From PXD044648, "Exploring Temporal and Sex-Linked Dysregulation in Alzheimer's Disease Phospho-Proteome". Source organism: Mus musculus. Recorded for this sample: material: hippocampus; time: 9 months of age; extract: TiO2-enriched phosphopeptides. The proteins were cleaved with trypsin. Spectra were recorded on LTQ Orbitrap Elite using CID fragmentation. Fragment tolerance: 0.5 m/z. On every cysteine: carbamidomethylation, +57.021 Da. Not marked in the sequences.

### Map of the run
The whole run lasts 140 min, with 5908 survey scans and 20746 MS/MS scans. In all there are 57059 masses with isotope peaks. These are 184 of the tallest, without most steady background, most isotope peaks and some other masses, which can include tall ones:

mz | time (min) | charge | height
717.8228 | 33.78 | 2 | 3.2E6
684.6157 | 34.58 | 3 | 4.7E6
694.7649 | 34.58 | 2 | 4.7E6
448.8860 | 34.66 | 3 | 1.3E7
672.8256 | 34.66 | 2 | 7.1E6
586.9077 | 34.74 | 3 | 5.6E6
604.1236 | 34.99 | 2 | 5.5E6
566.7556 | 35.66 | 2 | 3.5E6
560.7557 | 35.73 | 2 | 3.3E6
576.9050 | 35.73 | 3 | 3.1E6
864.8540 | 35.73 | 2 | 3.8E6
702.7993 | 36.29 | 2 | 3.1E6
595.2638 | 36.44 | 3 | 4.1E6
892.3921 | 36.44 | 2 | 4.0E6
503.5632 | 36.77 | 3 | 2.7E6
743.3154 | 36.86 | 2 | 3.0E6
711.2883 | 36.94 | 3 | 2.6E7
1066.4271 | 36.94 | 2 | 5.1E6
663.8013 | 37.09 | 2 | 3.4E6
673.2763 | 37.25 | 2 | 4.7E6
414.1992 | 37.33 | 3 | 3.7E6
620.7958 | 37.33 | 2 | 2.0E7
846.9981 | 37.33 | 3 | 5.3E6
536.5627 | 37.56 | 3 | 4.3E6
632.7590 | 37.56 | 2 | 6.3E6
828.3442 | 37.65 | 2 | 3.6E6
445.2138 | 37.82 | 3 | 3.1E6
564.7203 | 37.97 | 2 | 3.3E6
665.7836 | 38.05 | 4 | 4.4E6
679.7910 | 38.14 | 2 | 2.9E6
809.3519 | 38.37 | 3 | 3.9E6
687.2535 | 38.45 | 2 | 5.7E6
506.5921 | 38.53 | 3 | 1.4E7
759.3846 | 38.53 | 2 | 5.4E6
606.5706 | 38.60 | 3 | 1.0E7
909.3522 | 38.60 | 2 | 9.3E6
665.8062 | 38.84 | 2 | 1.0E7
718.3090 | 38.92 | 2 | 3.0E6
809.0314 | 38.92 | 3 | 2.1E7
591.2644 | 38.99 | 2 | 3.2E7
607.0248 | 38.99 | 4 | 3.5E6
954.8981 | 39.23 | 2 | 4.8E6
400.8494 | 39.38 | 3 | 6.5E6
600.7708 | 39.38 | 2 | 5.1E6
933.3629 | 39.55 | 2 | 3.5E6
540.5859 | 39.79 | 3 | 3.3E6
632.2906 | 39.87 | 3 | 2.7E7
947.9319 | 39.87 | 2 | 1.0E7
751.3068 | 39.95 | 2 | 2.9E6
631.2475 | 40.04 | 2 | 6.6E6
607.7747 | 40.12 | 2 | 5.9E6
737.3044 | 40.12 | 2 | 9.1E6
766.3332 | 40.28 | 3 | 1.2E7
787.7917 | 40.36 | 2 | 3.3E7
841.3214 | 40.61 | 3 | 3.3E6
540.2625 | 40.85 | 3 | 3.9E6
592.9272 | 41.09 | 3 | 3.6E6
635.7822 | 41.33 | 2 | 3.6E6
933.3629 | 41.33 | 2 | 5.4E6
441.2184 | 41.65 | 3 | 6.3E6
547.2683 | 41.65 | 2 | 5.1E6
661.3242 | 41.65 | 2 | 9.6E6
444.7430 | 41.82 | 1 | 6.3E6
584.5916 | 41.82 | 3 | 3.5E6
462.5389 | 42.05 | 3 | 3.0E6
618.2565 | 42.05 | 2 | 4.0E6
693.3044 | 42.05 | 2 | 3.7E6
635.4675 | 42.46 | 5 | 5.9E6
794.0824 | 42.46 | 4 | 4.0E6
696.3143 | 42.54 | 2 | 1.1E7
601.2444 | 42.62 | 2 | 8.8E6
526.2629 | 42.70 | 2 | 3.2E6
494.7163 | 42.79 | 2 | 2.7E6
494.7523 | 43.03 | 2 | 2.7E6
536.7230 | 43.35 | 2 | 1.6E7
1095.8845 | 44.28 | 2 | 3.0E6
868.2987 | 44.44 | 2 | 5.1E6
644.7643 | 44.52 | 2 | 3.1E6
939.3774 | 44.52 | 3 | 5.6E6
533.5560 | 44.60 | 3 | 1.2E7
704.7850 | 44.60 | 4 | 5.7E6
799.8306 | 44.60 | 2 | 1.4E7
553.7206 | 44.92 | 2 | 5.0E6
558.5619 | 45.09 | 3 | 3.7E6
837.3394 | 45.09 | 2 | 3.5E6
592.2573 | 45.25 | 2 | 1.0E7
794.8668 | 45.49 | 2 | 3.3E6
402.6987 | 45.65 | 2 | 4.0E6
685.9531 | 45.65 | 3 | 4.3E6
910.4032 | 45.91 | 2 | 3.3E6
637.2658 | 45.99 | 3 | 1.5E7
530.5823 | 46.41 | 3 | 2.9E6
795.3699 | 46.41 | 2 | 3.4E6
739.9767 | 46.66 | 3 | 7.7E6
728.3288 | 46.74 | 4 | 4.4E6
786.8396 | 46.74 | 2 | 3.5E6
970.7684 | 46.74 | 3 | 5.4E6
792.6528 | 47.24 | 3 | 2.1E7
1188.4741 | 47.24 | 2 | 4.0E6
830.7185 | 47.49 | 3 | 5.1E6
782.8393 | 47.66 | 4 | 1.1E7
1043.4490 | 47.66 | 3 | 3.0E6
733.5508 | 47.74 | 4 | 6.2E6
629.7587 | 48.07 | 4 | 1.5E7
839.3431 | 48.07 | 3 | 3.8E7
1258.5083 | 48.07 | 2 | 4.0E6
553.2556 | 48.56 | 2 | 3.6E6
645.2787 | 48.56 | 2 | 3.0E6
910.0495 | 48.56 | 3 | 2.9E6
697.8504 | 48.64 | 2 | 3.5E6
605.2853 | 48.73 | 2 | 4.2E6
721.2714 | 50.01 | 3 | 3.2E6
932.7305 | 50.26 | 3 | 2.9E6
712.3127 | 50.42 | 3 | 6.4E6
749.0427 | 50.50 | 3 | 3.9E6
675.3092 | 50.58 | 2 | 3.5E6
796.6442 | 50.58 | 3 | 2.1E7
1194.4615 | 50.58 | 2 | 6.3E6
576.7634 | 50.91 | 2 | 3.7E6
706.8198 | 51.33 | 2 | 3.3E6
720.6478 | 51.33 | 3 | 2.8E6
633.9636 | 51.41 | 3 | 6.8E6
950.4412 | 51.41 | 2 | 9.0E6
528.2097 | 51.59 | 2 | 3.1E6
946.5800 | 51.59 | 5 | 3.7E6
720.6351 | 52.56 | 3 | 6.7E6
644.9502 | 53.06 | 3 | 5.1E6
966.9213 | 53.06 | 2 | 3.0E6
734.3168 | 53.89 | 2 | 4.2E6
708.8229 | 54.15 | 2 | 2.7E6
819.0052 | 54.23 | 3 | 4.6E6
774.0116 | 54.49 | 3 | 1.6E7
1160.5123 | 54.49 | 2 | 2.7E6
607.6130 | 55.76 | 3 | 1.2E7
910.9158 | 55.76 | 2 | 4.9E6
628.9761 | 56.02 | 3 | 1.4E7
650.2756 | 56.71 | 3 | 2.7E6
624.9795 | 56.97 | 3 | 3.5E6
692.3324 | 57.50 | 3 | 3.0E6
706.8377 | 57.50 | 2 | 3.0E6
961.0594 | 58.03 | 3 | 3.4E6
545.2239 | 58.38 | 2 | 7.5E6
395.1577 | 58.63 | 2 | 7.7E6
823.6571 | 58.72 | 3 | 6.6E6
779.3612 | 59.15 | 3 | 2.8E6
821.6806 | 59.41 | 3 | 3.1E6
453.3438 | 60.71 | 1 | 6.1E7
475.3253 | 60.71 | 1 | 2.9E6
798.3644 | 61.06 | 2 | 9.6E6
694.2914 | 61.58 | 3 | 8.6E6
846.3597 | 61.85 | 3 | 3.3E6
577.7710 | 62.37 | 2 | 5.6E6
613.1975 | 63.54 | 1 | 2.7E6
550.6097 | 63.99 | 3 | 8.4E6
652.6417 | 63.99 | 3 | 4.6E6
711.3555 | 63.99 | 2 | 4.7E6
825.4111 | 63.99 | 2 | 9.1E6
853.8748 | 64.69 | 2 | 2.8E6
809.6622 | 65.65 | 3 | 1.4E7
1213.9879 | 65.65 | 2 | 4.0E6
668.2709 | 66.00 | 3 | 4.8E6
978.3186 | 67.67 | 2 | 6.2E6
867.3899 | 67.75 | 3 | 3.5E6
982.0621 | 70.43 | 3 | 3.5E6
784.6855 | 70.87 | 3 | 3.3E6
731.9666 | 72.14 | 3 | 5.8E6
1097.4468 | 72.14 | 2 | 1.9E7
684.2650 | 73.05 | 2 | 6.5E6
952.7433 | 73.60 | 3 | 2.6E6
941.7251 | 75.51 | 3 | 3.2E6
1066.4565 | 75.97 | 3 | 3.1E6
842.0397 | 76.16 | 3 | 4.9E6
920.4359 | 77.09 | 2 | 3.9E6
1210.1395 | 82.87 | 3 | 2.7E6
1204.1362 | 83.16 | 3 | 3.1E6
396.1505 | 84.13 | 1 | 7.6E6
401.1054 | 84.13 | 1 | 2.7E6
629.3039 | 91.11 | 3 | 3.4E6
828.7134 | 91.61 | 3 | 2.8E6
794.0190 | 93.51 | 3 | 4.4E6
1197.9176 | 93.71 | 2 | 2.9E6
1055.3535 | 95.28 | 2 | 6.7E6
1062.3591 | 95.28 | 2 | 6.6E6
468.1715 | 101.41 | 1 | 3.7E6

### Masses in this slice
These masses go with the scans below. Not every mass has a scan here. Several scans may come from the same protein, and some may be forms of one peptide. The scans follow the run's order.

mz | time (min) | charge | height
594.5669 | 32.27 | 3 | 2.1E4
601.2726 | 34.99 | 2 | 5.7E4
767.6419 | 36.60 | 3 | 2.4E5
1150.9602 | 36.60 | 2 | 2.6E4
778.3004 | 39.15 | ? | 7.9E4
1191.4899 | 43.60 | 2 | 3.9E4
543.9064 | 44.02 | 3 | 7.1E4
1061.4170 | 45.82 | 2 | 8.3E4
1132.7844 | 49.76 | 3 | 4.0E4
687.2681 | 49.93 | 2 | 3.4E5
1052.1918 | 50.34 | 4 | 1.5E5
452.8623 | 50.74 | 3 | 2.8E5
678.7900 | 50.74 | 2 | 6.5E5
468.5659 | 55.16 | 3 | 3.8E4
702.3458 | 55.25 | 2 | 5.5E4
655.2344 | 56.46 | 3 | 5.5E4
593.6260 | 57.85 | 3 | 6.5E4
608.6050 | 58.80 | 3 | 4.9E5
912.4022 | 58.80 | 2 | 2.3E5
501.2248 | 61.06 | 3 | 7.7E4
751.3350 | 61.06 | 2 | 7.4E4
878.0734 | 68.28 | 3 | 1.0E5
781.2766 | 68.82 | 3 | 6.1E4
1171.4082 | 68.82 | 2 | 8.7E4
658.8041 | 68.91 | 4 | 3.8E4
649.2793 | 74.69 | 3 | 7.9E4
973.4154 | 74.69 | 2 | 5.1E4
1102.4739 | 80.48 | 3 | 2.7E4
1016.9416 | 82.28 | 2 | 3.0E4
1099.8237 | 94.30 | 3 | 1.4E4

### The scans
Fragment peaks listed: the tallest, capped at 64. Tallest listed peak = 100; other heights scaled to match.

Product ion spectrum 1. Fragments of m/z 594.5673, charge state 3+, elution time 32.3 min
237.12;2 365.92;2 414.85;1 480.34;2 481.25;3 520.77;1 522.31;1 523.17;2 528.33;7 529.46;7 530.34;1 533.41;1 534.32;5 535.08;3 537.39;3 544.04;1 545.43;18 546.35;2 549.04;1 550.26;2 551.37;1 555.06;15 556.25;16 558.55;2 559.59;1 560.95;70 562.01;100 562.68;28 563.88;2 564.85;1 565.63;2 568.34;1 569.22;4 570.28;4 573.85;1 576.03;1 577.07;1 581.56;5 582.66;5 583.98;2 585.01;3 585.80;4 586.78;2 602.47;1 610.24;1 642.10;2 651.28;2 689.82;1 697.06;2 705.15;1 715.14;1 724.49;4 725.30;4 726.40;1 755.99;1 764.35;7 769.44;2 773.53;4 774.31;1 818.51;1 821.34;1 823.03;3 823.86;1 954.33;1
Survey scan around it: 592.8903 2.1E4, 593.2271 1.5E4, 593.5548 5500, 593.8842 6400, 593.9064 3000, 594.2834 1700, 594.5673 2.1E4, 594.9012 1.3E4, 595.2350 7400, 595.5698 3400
Best match: HVEDEDNDS[+79.9663]KEQEK
Confidence: confident
Annotation:
562.01  prec-H3PO4^3
560.95  b9^2
529.46  y8^2
773.53  y12^2
724.49  y12-H3PO4^2
823.03  y13^2
481.25  b4
480.34  y8-H3PO4^2
769.44  b13-H3PO4^2

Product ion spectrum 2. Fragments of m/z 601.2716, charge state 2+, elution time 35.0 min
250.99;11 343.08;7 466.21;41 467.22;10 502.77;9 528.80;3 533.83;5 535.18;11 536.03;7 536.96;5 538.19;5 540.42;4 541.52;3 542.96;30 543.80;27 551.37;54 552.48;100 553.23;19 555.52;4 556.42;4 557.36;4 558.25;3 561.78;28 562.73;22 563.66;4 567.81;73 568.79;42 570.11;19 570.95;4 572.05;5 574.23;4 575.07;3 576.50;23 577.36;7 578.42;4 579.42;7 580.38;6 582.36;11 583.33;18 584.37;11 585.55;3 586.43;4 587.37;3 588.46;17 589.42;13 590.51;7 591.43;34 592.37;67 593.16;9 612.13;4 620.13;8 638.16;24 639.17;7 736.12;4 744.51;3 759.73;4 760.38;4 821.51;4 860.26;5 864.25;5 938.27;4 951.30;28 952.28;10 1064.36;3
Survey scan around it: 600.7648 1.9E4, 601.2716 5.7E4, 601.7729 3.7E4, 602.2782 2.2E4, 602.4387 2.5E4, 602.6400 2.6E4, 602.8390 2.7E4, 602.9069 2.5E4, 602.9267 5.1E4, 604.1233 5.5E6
Best match: HLSGS[+79.9663]SSPPPR
Confidence: unlikely
Lower-ranked matches: HLSGSS[+79.9663]SPPPR - unlikely; HLSGSSS[+79.9663]PPPR - unlikely; HLS[+79.9663]GSSSPPPR - unlikely
Annotation, taking the likeliest candidate:
552.48  prec-H3PO4^2
592.37  prec-H2O^2
466.21  y4
951.30  y9
638.16  b7-H3PO4
553.23  y5
250.99  b2
535.18  y5-H2O
467.22  y4 M+1
952.28  y9 M+1
639.17  b7-H3PO4 M+1
864.25  y8
736.12  b7
1064.36  y10

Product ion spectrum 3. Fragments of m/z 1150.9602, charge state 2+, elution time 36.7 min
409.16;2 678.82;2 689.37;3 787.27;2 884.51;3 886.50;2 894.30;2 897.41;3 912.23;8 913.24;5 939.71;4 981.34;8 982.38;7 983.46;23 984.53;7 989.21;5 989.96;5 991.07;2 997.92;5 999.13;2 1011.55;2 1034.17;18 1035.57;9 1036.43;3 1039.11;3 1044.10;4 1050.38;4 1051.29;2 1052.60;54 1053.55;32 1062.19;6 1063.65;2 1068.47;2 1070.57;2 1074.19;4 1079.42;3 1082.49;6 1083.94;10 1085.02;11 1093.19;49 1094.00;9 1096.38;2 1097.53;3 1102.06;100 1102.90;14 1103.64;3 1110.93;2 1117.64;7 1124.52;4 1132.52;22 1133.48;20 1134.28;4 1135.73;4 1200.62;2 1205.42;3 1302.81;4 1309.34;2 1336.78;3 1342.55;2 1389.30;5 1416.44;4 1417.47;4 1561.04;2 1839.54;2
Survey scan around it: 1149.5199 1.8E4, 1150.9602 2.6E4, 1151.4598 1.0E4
Best match: HSTPSNSSNPSGPPS[+79.9663]PNS[+79.9663]PHR
Confidence: probable
Annotation:
1102.06  prec-H3PO4^2
912.23  b9
981.34  a10
1082.49  y20^2
913.24  b9 M+1
989.96  y19-H3PO4^2
1050.38  y9-H3PO4
1416.44  b15-H3PO4
1417.47  b15-H3PO4 M+1
1079.42  b11-NH3
884.51  a9
1039.11  y19^2
689.37  y6-H3PO4
1205.42  y10
787.27  y6
1096.38  b11
894.30  b9-H2O
1068.47  a11
409.16  y3

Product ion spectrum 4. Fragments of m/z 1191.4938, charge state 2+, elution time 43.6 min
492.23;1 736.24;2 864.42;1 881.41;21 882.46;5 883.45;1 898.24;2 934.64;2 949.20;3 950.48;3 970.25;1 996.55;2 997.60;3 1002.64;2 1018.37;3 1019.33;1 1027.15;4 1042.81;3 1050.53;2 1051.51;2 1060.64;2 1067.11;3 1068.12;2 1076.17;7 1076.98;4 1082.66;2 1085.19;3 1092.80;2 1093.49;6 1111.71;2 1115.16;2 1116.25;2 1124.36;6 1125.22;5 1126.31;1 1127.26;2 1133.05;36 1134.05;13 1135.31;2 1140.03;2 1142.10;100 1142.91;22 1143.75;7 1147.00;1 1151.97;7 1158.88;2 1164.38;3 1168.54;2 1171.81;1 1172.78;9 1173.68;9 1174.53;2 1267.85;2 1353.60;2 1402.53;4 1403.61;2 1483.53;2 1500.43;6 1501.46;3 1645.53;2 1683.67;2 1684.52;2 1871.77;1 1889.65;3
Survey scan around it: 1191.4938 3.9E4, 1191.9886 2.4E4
Best match: AESES[+79.9663]DGQAEETADPQSLHSGR selected as M+1
Confidence: unlikely
Lower-ranked matches: AES[+79.9663]ESDGQAEETADPQSLHSGR selected as M+1 - unlikely; AESES[+79.9663]DGQ[+0.9840]AEETADPQSLHSGR - unlikely
Annotation, taking the likeliest candidate:
1142.10  prec-H3PO4^2
881.41  y8
1500.43  b14
882.46  y8 M+1
1402.53  b14-H3PO4
1501.46  b14 M+1
1115.16  b11-H3PO4
1168.54  y11
1403.61  b14-H3PO4 M+1

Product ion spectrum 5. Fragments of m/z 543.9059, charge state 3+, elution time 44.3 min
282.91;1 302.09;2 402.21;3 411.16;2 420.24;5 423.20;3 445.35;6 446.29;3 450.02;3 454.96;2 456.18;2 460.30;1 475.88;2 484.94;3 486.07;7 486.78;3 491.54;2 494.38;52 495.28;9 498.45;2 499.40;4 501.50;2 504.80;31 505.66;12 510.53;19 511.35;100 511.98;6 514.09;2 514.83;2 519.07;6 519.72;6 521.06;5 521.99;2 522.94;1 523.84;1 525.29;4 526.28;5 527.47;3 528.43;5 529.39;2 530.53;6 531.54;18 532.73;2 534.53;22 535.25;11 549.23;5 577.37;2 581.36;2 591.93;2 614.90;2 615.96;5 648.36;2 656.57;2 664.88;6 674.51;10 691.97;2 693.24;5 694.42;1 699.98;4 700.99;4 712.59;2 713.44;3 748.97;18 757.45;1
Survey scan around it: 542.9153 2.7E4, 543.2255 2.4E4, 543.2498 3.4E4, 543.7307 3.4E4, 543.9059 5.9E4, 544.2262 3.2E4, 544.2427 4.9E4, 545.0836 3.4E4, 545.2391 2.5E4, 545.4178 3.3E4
Best match: DS[+79.9663]PGRESQYQNLR
Confidence: confident
Annotation:
511.35  prec-H3PO4^3
510.53  y8-H2O^2
748.97  y12-H2O^2
674.51  y11^2
420.24  b8-H3PO4^2
693.24  y5
402.21  y3
694.42  y5 M+1

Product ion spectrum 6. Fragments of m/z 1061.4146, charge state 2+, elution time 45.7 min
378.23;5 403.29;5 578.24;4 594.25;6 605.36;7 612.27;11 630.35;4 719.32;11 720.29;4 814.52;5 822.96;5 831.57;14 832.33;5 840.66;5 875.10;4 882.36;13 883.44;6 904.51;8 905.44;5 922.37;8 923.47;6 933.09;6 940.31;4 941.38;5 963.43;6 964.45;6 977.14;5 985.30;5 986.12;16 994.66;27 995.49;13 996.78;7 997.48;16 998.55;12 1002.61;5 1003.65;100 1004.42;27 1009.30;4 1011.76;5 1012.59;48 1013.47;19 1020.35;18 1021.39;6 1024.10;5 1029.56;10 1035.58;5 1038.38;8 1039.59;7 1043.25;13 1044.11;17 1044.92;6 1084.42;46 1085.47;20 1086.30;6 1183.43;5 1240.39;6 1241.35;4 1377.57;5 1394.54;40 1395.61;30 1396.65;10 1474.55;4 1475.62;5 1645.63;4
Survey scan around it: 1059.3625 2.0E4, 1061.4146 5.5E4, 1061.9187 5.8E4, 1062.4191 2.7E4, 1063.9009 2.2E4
Best match: EGASS[+79.9663]SEPNVSDYNSDNAAK
Confidence: possible
Lower-ranked matches: EGASSS[+79.9663]EPNVSDYNSDNAAK - unlikely; EGAS[+79.9663]SSEPNVSDYNSDNAAK - unlikely
Annotation, taking the likeliest candidate:
1012.59  prec-H3PO4^2
1084.42  y10
1394.54  y13
1395.61  y13 M+1
1085.47  y10 M+1
1020.35  b10-H2O
997.48  y9
882.36  y8
998.55  y9 M+1
719.32  y7
922.37  b9-NH3
1038.38  b10
605.36  y6
996.78  y19^2
1240.39  b12
883.44  y8 M+1
933.09  y17^2
1377.57  y13-NH3
1183.43  y11
403.29  y4
720.29  y7 M+1
630.35  b7-H3PO4
940.31  b10-H3PO4
1241.35  b12 M+1

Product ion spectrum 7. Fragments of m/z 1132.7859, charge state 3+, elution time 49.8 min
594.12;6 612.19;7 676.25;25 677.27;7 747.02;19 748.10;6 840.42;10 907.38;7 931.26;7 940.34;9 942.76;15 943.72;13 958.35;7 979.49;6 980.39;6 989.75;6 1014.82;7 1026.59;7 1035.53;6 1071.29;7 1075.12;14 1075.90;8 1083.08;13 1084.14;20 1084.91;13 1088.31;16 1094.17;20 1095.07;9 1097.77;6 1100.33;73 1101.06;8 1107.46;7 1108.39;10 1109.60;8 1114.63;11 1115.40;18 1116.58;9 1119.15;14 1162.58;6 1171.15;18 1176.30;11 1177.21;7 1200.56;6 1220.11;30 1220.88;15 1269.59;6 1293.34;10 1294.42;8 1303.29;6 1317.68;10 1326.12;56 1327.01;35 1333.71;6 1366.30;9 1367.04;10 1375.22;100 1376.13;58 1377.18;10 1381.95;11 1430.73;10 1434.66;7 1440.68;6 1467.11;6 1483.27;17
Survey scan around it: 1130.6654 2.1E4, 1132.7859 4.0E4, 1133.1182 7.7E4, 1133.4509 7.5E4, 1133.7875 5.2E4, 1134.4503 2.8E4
Best match: EGASSSEPNVSDYNS[+79.9663]DNAAKADEACAPDTESK
Confidence: probable
Annotation:
1375.22  y25^2
1100.33  prec-H3PO4^3
1220.11  y22^2
676.25  y6
1171.15  y22-H3PO4^2
1483.27  y27^2
1088.31  b21^2
1119.15  y20^2
1176.30  y21^2
1430.73  y26-H2O^2
1293.34  y12
940.34  b10-H2O
1294.42  y12 M+1
1107.46  y10
677.27  y6 M+1
958.35  b10
907.38  y8
1269.59  y23^2
1467.11  b28^2

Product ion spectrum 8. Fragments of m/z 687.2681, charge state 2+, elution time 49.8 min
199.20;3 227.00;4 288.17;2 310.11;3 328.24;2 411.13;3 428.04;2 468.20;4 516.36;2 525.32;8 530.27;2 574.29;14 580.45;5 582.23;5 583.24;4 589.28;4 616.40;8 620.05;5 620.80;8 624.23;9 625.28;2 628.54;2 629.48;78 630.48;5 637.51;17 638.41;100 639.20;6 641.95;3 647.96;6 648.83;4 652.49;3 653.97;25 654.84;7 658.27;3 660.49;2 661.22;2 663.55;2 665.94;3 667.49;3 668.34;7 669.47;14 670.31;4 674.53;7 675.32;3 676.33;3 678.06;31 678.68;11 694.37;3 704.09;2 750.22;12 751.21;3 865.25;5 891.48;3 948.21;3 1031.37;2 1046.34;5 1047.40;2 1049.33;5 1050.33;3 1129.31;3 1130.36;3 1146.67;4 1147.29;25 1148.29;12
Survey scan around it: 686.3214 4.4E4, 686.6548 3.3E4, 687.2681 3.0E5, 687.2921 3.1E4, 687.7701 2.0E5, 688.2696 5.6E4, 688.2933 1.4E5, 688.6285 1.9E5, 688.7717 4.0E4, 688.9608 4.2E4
Best match: LITT[+79.9663]DS[+79.9663]DGTYK
Confidence: likely
Lower-ranked matches: LIT[+79.9663]TDS[+79.9663]DGTYK - unlikely; LITT[+79.9663]DSDGT[+79.9663]YK - unlikely
Annotation, taking the likeliest candidate:
638.41  prec-H3PO4^2
678.06  prec-H2O^2
1147.29  y9
574.29  y9^2
750.22  y6
1148.29  y9 M+1
624.23  b5
525.32  y9-H3PO4^2
1049.33  y9-H3PO4
227.00  b2
468.20  y4
1050.33  y9-H3PO4 M+1
948.21  y8-H3PO4
751.21  y6 M+1
199.20  a2
625.28  b5 M+1
328.24  b3

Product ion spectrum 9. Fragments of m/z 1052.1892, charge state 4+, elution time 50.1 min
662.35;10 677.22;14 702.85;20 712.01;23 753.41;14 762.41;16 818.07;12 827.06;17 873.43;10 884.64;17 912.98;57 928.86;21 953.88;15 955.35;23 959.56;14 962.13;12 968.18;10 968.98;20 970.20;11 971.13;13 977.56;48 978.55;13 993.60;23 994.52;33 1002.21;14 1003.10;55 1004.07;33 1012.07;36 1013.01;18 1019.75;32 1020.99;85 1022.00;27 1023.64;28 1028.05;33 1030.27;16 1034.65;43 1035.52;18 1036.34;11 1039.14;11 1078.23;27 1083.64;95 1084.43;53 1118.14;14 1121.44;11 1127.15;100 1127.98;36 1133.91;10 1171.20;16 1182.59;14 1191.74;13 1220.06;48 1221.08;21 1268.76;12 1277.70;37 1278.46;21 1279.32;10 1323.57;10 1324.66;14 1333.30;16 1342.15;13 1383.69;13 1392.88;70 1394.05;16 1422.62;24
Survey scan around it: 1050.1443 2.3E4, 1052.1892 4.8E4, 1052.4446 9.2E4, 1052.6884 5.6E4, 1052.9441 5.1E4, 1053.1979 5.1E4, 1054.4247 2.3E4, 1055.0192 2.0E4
Best match: HQPGQESTQQSDVTEDGESPEDPSGTEGQLS[+79.9663]EEEKPEK
Confidence: possible
Lower-ranked matches: HQPGQESTQQSDVTEDGESPEDPS[+79.9663]GTEGQLSEEEKPEK - unlikely; HQPGQESTQQSDVTEDGESPEDPSGT[+79.9663]EGQLSEEEKPEK - unlikely
Annotation, taking the likeliest candidate:
1127.15  y20^2
1083.64  y19^2
1020.99  b19^2
1392.88  y25^2
912.98  b17^2 or y16^2
1220.06  y22^2
977.56  b18^2
1034.65  y19-H3PO4^2
1277.70  y23^2
1012.07  b19-H2O^2
1028.05  prec-H3PO4^4
1078.23  y20-H3PO4^2
1422.62  b13
993.60  b9
712.01  b13^2
827.06  b15^2
884.64  b16^2
1182.59  b22-H2O^2 or y21-H2O^2
677.22  b6
1342.15  y24^2
1191.74  y21^2 or b22^2
1121.44  b10
1133.91  b21^2
662.35  b12^2
1323.57  b12

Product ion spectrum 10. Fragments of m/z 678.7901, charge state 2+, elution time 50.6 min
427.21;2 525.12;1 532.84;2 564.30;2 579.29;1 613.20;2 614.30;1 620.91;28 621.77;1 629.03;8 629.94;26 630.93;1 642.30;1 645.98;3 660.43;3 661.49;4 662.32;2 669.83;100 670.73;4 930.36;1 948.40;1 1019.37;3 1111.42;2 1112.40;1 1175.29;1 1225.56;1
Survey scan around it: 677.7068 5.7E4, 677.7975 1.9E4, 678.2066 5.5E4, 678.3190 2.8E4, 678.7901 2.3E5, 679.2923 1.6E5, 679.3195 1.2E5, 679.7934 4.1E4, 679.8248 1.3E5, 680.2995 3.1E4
Best match: EYEEEIHS[+79.9663]LK
Confidence: probable
Annotation:
669.83  prec-H2O^2
629.94  prec-H3PO4^2
660.43  y5-NH3
427.21  y3
564.30  y4
579.29  y5-H3PO4
1112.40  b9-H3PO4
930.36  b7

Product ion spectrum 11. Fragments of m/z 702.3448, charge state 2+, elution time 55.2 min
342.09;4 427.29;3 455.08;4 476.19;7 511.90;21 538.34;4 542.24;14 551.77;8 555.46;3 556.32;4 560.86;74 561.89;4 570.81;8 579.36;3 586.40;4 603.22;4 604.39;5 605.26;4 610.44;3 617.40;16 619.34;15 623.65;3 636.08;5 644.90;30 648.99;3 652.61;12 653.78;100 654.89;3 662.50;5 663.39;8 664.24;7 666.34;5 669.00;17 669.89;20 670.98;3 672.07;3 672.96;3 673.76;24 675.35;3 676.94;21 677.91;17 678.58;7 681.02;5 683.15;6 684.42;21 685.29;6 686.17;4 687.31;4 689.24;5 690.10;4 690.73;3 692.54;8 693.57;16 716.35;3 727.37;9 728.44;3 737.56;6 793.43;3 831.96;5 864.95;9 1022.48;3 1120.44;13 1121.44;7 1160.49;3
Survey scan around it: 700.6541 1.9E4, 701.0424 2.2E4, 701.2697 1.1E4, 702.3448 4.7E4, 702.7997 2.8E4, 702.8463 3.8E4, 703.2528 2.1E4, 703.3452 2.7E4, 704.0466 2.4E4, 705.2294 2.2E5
Best match: GLIPDT[+79.9663]PEEKPK
Confidence: confident
Annotation:
653.78  prec-H3PO4^2
560.86  y9^2
673.76  y11^2
511.90  y9-H3PO4^2
617.40  y10^2
693.57  prec-H2O^2
1120.44  y9
727.37  y6
1121.44  y9 M+1
1022.48  y9-H3PO4
728.44  y6 M+1
1160.49  b10
579.36  b6-H3PO4

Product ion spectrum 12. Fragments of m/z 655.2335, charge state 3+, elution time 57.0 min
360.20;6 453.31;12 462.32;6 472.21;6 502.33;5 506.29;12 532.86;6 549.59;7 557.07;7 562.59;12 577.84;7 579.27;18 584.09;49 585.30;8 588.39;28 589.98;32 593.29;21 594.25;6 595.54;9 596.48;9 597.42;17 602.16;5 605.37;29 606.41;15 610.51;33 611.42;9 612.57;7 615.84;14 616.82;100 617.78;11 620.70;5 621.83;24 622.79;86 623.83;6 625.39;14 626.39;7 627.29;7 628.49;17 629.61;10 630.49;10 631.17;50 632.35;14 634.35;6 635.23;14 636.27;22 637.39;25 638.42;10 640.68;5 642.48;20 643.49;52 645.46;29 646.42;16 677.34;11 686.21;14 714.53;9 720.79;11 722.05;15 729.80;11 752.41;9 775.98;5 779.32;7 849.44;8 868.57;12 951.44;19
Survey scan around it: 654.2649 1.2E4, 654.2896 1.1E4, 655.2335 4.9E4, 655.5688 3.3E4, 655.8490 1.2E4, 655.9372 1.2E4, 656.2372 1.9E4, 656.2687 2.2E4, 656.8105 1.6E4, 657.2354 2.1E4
Best match: THS[+79.9663]TS[+79.9663]SS[+79.9663]IGSGESPFSR
Confidence: unlikely
Lower-ranked matches: T[+79.9663]HS[+79.9663]TSSS[+79.9663]IGSGESPFSR - unlikely; T[+79.9663]HSTS[+79.9663]SS[+79.9663]IGSGESPFSR - unlikely; THS[+79.9663]T[+79.9663]SSS[+79.9663]IGSGESPFSR - unlikely
Annotation, taking the likeliest candidate:
622.79  prec-H3PO4^3
584.09  b10-H2O^2
621.83  b11^2 or y16^3
593.29  y5 or b10^2
686.21  b12^2
506.29  y4
677.34  b12-H2O^2
549.59  b9^2
779.32  y7
462.32  y9^2
472.21  b8-H3PO4^2
602.16  y11^2

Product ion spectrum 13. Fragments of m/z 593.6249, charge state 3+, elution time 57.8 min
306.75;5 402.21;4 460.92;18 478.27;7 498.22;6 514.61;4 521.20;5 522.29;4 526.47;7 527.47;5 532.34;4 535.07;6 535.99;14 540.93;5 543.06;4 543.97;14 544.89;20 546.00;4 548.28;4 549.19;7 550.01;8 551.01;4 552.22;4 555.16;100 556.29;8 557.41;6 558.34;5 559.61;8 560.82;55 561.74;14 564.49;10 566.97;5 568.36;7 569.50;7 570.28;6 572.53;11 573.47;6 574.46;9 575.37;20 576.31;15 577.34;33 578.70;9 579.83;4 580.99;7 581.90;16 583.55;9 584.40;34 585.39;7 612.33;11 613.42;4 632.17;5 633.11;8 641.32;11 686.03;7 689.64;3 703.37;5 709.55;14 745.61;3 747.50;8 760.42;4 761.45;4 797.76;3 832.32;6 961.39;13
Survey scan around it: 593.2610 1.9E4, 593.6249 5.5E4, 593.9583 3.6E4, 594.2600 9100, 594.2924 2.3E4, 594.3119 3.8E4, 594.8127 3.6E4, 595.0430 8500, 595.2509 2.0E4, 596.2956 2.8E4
Best match: ATHPPSST[+79.9663]PPNPLLNR
Confidence: likely
Lower-ranked matches: ATHPPSS[+79.9663]TPPNPLLNR - unlikely; ATHPPS[+79.9663]STPPNPLLNR - unlikely
Annotation, taking the likeliest candidate:
560.82  prec-H3PO4^3
584.40  b11^2
575.37  b11-H2O^2
460.92  y8^2
612.33  y5
633.11  b12^2
478.27  b10-H3PO4^2
613.42  y5 M+1
402.21  y3

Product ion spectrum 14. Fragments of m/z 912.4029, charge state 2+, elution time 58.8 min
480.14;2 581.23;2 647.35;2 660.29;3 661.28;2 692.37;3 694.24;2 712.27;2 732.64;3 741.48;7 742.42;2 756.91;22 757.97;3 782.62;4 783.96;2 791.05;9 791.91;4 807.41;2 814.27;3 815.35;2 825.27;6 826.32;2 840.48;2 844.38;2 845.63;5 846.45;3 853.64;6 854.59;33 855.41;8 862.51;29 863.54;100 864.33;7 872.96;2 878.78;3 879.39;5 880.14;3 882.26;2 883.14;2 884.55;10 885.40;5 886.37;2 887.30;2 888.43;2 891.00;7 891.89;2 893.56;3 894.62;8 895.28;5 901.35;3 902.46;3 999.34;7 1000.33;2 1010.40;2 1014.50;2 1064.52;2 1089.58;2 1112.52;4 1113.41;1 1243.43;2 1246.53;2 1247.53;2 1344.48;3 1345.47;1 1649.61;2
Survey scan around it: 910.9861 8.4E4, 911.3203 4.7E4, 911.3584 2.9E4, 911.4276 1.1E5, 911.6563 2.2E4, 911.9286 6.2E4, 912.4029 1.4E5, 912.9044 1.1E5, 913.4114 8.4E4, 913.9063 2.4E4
Best match: NEVHTMLGQS[+79.9663]TEEIR
Confidence: probable
Lower-ranked matches: NEVHTMLGQST[+79.9663]EEIR - unlikely
Annotation, taking the likeliest candidate:
863.54  prec-H3PO4^2
791.05  y13^2
999.34  y8
741.48  y12^2
825.27  b7
1112.52  y9
901.35  y8-H3PO4
692.37  y12-H3PO4^2
1344.48  y11
814.27  y6
647.35  y5
712.27  b6
826.32  b7 M+1
1000.33  y8 M+1
581.23  b5
1010.40  b9
1246.53  y11-H3PO4
844.38  y7-H3PO4
1014.50  y9-H3PO4
1649.61  b14
1113.41  y9 M+1
1345.47  y11 M+1

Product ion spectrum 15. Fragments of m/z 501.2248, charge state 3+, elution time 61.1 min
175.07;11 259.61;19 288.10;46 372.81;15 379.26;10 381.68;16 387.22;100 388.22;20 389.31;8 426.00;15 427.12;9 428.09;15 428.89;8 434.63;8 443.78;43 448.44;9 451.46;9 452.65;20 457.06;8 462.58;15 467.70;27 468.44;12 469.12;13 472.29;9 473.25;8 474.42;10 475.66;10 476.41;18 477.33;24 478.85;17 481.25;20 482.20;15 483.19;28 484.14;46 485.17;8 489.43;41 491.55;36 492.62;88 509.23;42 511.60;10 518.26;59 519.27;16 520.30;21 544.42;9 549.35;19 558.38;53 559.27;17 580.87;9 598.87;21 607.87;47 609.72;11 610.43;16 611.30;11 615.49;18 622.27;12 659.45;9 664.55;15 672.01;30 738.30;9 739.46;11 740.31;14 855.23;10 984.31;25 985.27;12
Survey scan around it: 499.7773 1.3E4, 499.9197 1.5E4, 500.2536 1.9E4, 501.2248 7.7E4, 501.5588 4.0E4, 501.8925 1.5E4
Best match: KDS[+79.9663]ISEDEMVLR
Confidence: probable
Lower-ranked matches: KDSIS[+79.9663]EDEMVLR - unlikely
Annotation, taking the likeliest candidate:
387.22  y3
492.62  b8^2
518.26  y4
558.38  b9^2
607.87  b10^2
288.10  y2
443.78  b8-H3PO4^2
509.23  b9-H3PO4^2
489.43  y8^2
984.31  b8
598.87  b10-H2O^2
388.22  y3 M+1
615.49  b11-H3PO4^2
381.68  y6^2
519.27  y4 M+1
664.55  b11^2
428.09  b7^2
740.31  b6
985.27  b8 M+1
175.07  y1
379.26  b7-H3PO4^2
855.23  b7
580.87  y10-H3PO4^2

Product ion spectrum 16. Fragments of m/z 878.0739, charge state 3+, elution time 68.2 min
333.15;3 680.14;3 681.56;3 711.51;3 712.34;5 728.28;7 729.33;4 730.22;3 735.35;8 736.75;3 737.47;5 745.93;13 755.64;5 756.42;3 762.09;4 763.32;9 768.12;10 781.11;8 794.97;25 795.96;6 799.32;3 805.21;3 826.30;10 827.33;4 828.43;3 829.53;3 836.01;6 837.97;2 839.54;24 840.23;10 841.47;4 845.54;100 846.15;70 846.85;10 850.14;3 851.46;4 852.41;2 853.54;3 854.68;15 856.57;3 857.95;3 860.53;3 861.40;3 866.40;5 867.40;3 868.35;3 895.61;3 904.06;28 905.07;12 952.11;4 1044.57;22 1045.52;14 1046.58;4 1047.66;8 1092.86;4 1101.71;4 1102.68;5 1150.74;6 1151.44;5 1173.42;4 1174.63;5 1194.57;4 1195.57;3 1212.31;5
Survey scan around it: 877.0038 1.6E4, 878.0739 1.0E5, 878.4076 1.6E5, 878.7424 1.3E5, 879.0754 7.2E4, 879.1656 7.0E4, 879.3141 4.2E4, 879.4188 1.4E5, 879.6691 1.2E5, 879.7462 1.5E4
Best match: RQSS[+79.9663]TADAPEAQHEPGITITEWK
Confidence: possible
Lower-ranked matches: RQS[+79.9663]STADAPEAQHEPGITITEWK - unlikely; RQSST[+79.9663]ADAPEAQHEPGITITEWK - unlikely
Annotation, taking the likeliest candidate:
845.54  prec-H3PO4^3
904.06  y16^2
794.97  b14^2
1044.57  y9
1045.52  y9 M+1
745.93  b14-H3PO4^2
826.30  b7
1047.66  y19^2
728.28  b7-H3PO4
1150.74  b21^2
1174.63  y21^2
729.33  b7-H3PO4 M+1
1101.71  b21-H3PO4^2
827.33  b7 M+1
333.15  y2
681.56  b13-H3PO4^2
799.32  b8-H3PO4

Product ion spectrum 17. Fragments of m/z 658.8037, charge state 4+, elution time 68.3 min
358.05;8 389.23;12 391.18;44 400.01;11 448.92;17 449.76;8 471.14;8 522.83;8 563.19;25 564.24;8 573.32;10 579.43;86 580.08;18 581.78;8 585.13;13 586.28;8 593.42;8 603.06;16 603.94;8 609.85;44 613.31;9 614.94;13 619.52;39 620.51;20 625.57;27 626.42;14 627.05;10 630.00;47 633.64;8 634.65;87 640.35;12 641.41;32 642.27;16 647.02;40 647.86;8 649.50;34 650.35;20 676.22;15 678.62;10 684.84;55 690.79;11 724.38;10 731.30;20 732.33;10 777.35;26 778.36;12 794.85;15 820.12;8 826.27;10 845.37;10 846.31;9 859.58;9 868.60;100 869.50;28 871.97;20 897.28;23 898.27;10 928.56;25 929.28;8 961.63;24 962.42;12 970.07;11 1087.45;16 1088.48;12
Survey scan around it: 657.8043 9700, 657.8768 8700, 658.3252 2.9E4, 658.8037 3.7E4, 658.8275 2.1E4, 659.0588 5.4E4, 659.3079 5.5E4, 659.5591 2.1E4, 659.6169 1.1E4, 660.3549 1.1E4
Best match: RQS[+79.9663]STADAPEAQHEPGITITEWK
Confidence: possible
Lower-ranked matches: RQSS[+79.9663]TADAPEAQHEPGITITEWK - unlikely; RQSST[+79.9663]ADAPEAQHEPGITITEWK - unlikely
Annotation, taking the likeliest candidate:
868.60  y15^2
634.65  prec-H3PO4^4
579.43  y15^3
619.52  b17^3
641.41  y17^3
777.35  y6
563.19  y4
928.56  b17^2
961.63  y17^2
897.28  b8
871.97  b16^2
794.85  b14^2 or b15-H3PO4^2
676.22  y5
778.36  y6 M+1
640.35  b5
826.27  b7
898.27  b8 M+1
564.24  y4 M+1

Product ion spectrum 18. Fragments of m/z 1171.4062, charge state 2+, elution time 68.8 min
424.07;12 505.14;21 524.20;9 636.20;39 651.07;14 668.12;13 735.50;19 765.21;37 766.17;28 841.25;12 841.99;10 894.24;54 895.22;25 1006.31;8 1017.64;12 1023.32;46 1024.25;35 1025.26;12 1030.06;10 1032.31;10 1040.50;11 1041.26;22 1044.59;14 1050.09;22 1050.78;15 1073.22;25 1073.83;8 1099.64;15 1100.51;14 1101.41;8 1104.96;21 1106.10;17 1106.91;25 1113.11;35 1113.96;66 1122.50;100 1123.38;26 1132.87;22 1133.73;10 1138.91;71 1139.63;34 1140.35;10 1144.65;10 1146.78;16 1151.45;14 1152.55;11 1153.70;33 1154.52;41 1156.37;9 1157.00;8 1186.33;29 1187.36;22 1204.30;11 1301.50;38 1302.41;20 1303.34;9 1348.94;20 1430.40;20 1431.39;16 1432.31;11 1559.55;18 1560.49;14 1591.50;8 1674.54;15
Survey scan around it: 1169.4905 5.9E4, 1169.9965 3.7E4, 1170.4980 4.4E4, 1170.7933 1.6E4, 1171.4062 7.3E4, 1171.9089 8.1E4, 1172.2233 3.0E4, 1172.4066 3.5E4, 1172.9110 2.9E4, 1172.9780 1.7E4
Best match: QGS[+79.9663]WEDEEDYEEEMTDNR
Confidence: confident
Annotation:
1122.50  prec-H3PO4^2
894.24  y7
1023.32  y8
636.20  y5
1301.50  y10
765.21  y6
1024.25  y8 M+1
1186.33  y9
1187.36  y9 M+1
1041.26  b8
505.14  y4
1430.40  y11 or b11-H2O
1302.41  y10 M+1
1559.55  y12
1674.54  y13
1560.49  y12 M+1
651.07  b5-NH3
668.12  b5
1156.37  b9
1006.31  y8-NH3

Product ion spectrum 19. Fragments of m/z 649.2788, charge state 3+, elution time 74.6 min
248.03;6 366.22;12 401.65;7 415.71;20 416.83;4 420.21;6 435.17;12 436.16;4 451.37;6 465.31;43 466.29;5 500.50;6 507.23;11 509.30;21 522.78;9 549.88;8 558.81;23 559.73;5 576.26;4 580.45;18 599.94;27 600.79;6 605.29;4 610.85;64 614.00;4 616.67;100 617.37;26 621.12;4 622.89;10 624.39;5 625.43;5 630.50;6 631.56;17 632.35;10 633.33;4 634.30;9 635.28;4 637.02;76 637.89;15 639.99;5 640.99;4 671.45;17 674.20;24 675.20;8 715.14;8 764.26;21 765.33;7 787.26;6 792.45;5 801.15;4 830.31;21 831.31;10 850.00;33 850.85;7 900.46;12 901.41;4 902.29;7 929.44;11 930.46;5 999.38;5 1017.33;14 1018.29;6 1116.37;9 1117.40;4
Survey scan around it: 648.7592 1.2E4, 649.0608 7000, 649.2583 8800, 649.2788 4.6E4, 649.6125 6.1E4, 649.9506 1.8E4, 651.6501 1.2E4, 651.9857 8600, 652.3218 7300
Best match: GHYEFPVVDDLS[+79.9663]SGDTK
Confidence: probable
Lower-ranked matches: GHYEFPVVDDLSS[+79.9663]GDTK - unlikely
Annotation, taking the likeliest candidate:
616.67  prec-H3PO4^3
637.02  b11^2
465.31  b8^2
850.00  b15^2
674.20  y6
558.81  y10^2
764.26  b13^2
830.31  b7
509.30  y9^2
415.71  b7^2
580.45  b10^2
671.45  b12-H3PO4^2
1017.33  y9
900.46  b16^2
366.22  b6^2
507.23  y5
929.44  b8
831.31  b7 M+1
634.30  b5
522.78  b9^2
1116.37  y10
549.88  y10-H2O^2
675.20  y6 M+1
902.29  y8
1018.29  y9 M+1
248.03  y2
420.21  y4
787.26  y7
792.45  b14^2
930.46  b8 M+1
999.38  y9-H2O
635.28  b5 M+1
1117.40  y10 M+1
576.26  y6-H3PO4

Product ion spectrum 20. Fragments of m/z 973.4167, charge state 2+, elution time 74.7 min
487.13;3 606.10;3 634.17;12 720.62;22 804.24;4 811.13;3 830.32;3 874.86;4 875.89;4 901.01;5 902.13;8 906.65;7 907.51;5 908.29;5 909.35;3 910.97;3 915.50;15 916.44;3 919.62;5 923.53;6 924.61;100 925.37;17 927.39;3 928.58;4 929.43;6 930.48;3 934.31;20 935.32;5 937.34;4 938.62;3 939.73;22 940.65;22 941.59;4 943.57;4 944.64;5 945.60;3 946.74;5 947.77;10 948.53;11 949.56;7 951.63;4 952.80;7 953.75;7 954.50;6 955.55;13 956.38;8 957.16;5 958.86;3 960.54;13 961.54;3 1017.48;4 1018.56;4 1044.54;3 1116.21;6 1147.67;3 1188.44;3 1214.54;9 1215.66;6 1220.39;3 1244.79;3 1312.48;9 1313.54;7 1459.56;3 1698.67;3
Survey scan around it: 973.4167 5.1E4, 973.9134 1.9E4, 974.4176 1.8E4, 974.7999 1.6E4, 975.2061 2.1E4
Best match: GHYEFPVVDDLS[+79.9663]SGDTK
Confidence: possible
Lower-ranked matches: GHYEFPVVDDLSS[+79.9663]GDTK - possible
Annotation, taking the likeliest candidate:
924.61  prec-H3PO4^2
634.17  b5
1214.54  y12-H3PO4
1312.48  y12
902.13  y8
1313.54  y12 M+1
1215.66  y12-H3PO4 M+1
929.43  b8
804.24  y8-H3PO4
830.32  b7
1698.67  b15
606.10  a5
1459.56  y13
1044.54  b9
487.13  b4
930.48  b8 M+1

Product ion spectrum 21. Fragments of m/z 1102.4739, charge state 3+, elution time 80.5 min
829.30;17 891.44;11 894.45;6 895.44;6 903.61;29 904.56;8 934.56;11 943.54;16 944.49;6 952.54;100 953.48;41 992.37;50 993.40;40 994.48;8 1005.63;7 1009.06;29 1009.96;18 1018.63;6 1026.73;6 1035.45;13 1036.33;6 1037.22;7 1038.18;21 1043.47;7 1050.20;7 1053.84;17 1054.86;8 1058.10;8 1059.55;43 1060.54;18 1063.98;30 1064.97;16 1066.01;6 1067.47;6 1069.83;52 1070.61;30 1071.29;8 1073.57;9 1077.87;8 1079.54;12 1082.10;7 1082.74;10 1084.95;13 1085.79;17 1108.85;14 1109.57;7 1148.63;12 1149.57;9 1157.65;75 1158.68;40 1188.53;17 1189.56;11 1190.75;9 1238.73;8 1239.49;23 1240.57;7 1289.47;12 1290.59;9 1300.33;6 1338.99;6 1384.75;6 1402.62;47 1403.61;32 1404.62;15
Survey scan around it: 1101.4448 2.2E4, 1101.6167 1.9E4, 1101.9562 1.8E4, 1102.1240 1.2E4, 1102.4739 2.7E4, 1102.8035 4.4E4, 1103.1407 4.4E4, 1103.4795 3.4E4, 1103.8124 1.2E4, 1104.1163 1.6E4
Best match: HFTEQWYPVTLPTGSGGS[+79.9663]GGMGSGGGGGSGGGSGGK
Confidence: possible
Lower-ranked matches: HFTEQWYPVTLPTGS[+79.9663]GGSGGMGSGGGGGSGGGSGGK - unlikely; HFTEQWYPVTLPT[+79.9663]GSGGSGGMGSGGGGGSGGGSGGK - unlikely
Annotation, taking the likeliest candidate:
952.54  y25^2
1157.65  y29^2
1069.83  prec-H3PO4^3
992.37  b7
1402.62  b11
1059.55  y27^2
993.40  b7 M+1
1403.61  b11 M+1
903.61  y25-H3PO4^2 or y24^2
1009.06  y26^2
1239.49  y30^2
1188.53  b9
829.30  b6
1108.85  y28^2 or y29-H3PO4^2
1035.45  y15
1289.47  b10
891.44  y13
1189.56  b9 M+1
1290.59  b10 M+1
1036.33  y15 M+1

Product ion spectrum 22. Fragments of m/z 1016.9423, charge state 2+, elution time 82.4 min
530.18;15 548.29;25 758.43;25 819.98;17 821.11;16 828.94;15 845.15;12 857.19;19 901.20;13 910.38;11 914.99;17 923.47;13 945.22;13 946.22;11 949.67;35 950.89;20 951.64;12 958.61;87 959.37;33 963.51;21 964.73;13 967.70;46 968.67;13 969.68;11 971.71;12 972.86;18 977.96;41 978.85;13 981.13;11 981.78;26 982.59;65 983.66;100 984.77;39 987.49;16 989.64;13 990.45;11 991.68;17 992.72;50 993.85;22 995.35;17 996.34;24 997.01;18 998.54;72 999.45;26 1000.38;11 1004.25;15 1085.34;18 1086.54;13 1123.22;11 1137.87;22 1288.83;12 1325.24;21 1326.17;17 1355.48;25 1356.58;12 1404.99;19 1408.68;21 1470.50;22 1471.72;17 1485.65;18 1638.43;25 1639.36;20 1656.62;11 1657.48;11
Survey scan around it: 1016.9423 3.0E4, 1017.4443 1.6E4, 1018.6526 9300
Best match: DLYRPLSS[+79.9663]DDLDSVGDSV
Confidence: likely
Lower-ranked matches: DLYRPLS[+79.9663]SDDLDSVGDSV - unlikely
Annotation, taking the likeliest candidate:
958.61  b17^2
967.70  prec-H3PO4^2
758.43  b6
1355.48  b11
548.29  b4
1470.50  b12
1485.65  y14
995.35  b8-NH3
530.18  b4-H2O
1356.58  b11 M+1
1657.48  b14 M+1
1656.62  b14

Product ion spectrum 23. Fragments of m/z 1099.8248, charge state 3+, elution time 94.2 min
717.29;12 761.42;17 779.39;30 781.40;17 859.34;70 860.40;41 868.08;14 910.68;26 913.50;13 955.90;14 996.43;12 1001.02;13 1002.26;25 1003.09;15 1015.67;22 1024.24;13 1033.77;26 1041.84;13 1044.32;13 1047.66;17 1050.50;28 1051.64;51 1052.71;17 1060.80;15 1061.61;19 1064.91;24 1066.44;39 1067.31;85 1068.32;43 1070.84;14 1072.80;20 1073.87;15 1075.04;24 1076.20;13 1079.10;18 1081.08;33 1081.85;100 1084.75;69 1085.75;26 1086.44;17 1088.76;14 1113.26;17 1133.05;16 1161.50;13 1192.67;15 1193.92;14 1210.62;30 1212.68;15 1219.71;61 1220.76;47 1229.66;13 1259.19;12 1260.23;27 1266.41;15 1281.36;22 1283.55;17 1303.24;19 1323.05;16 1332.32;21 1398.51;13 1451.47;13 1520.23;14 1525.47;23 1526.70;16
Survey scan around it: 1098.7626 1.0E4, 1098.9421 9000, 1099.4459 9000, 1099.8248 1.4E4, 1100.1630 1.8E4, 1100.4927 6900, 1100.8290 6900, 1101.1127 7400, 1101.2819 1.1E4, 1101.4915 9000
Best match: no confident match

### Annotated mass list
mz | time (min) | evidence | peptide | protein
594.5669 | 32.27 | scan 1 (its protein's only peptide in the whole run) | HVEDEDNDS[+79.9663]KEQEK | Cerk (rests on one peptide)
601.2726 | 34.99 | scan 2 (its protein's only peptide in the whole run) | HLSGS[+79.9663]SSPPPR (site uncertain) | Plekha7 (rests on one peptide)
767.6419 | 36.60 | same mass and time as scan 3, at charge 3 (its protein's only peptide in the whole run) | HSTPSNSSNPSGPPS[+79.9663]PNS[+79.9663]PHR | Cdc42bpb (rests on one peptide)
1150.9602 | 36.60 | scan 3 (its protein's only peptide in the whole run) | HSTPSNSSNPSGPPS[+79.9663]PNS[+79.9663]PHR | Cdc42bpb (rests on one peptide)
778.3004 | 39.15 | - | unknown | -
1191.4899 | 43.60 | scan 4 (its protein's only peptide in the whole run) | AESES[+79.9663]DGQAEETADPQSLHSGR selected as M+1 (only a guess) | Eif4g3, if the peptide is right (rests on one peptide)
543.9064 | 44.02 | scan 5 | DS[+79.9663]PGRESQYQNLR | Iqsec2
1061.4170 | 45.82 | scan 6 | EGASS[+79.9663]SEPNVSDYNSDNAAK (site uncertain) | Dgkg
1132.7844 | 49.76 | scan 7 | EGASSSEPNVSDYNS[+79.9663]DNAAKADEACAPDTESK | Dgkg
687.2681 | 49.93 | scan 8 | LITT[+79.9663]DS[+79.9663]DGTYK (site uncertain) | Kiaa1549
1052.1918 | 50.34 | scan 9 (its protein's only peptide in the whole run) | HQPGQESTQQSDVTEDGESPEDPSGTEGQLS[+79.9663]EEEKPEK (site uncertain) | Bscl2 (rests on one peptide)
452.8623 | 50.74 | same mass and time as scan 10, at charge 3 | EYEEEIHS[+79.9663]LK | Syngap1
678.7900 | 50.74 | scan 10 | EYEEEIHS[+79.9663]LK | Syngap1
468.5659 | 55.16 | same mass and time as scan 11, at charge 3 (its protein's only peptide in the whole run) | GLIPDT[+79.9663]PEEKPK | Srr (rests on one peptide)
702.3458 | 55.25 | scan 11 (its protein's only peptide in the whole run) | GLIPDT[+79.9663]PEEKPK | Srr (rests on one peptide)
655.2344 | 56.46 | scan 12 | THS[+79.9663]TS[+79.9663]SS[+79.9663]IGSGESPFSR (only a guess) | Ndrg3, if the peptide is right
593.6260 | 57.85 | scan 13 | ATHPPSST[+79.9663]PPNPLLNR (site uncertain) | Cacnb1
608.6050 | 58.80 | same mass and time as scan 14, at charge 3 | NEVHTMLGQS[+79.9663]TEEIR (site uncertain) | Apoe
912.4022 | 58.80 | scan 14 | NEVHTMLGQS[+79.9663]TEEIR (site uncertain) | Apoe
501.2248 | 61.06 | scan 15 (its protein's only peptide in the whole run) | KDS[+79.9663]ISEDEMVLR (site uncertain) | Wdtc1 (rests on one peptide)
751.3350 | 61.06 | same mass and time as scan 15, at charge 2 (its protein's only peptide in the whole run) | KDS[+79.9663]ISEDEMVLR (site uncertain) | Wdtc1 (rests on one peptide)
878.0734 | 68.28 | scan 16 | RQSS[+79.9663]TADAPEAQHEPGITITEWK (site uncertain) | Phkb
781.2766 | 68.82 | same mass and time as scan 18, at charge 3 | QGS[+79.9663]WEDEEDYEEEMTDNR | Cacnb1
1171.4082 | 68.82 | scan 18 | QGS[+79.9663]WEDEEDYEEEMTDNR | Cacnb1
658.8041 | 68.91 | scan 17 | RQS[+79.9663]STADAPEAQHEPGITITEWK (site uncertain) | Phkb
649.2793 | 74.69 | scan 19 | GHYEFPVVDDLS[+79.9663]SGDTK (site uncertain) | Kiaa1549
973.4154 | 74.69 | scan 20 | GHYEFPVVDDLS[+79.9663]SGDTK (site uncertain) | Kiaa1549
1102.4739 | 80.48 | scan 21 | HFTEQWYPVTLPTGSGGS[+79.9663]GGMGSGGGGGSGGGSGGK (site uncertain) | Syngap1
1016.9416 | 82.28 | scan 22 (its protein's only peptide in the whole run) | DLYRPLSS[+79.9663]DDLDSVGDSV (site uncertain) | Dclk1 (rests on one peptide)
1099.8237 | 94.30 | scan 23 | unknown | -

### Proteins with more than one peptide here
- Scans 6 and 7: 2 peptides of Diacylglycerol kinase gamma (Dgkg, Q91WG7). These scans cover residues 93-124 of its 788 residues.
- Scans 8, 19 and 20: 2 peptides of UPF0606 protein KIAA1549 (Kiaa1549, Q68FD9). These scans cover residues 1532-1548 and 1608-1618 of its 1940 residues.
- Scans 10 and 21: 2 peptides of Ras/Rap GTPase-activating protein SynGAP (Syngap1, F6SEU4). These scans cover residues 357-392 and 1194-1203 of its 1340 residues.
- Scans 13 and 18: 2 peptides of Voltage-dependent L-type calcium channel subunit beta-1 (Cacnb1, Q8R3Z5). These scans cover residues 411-426 and 545-562 of its 597 residues.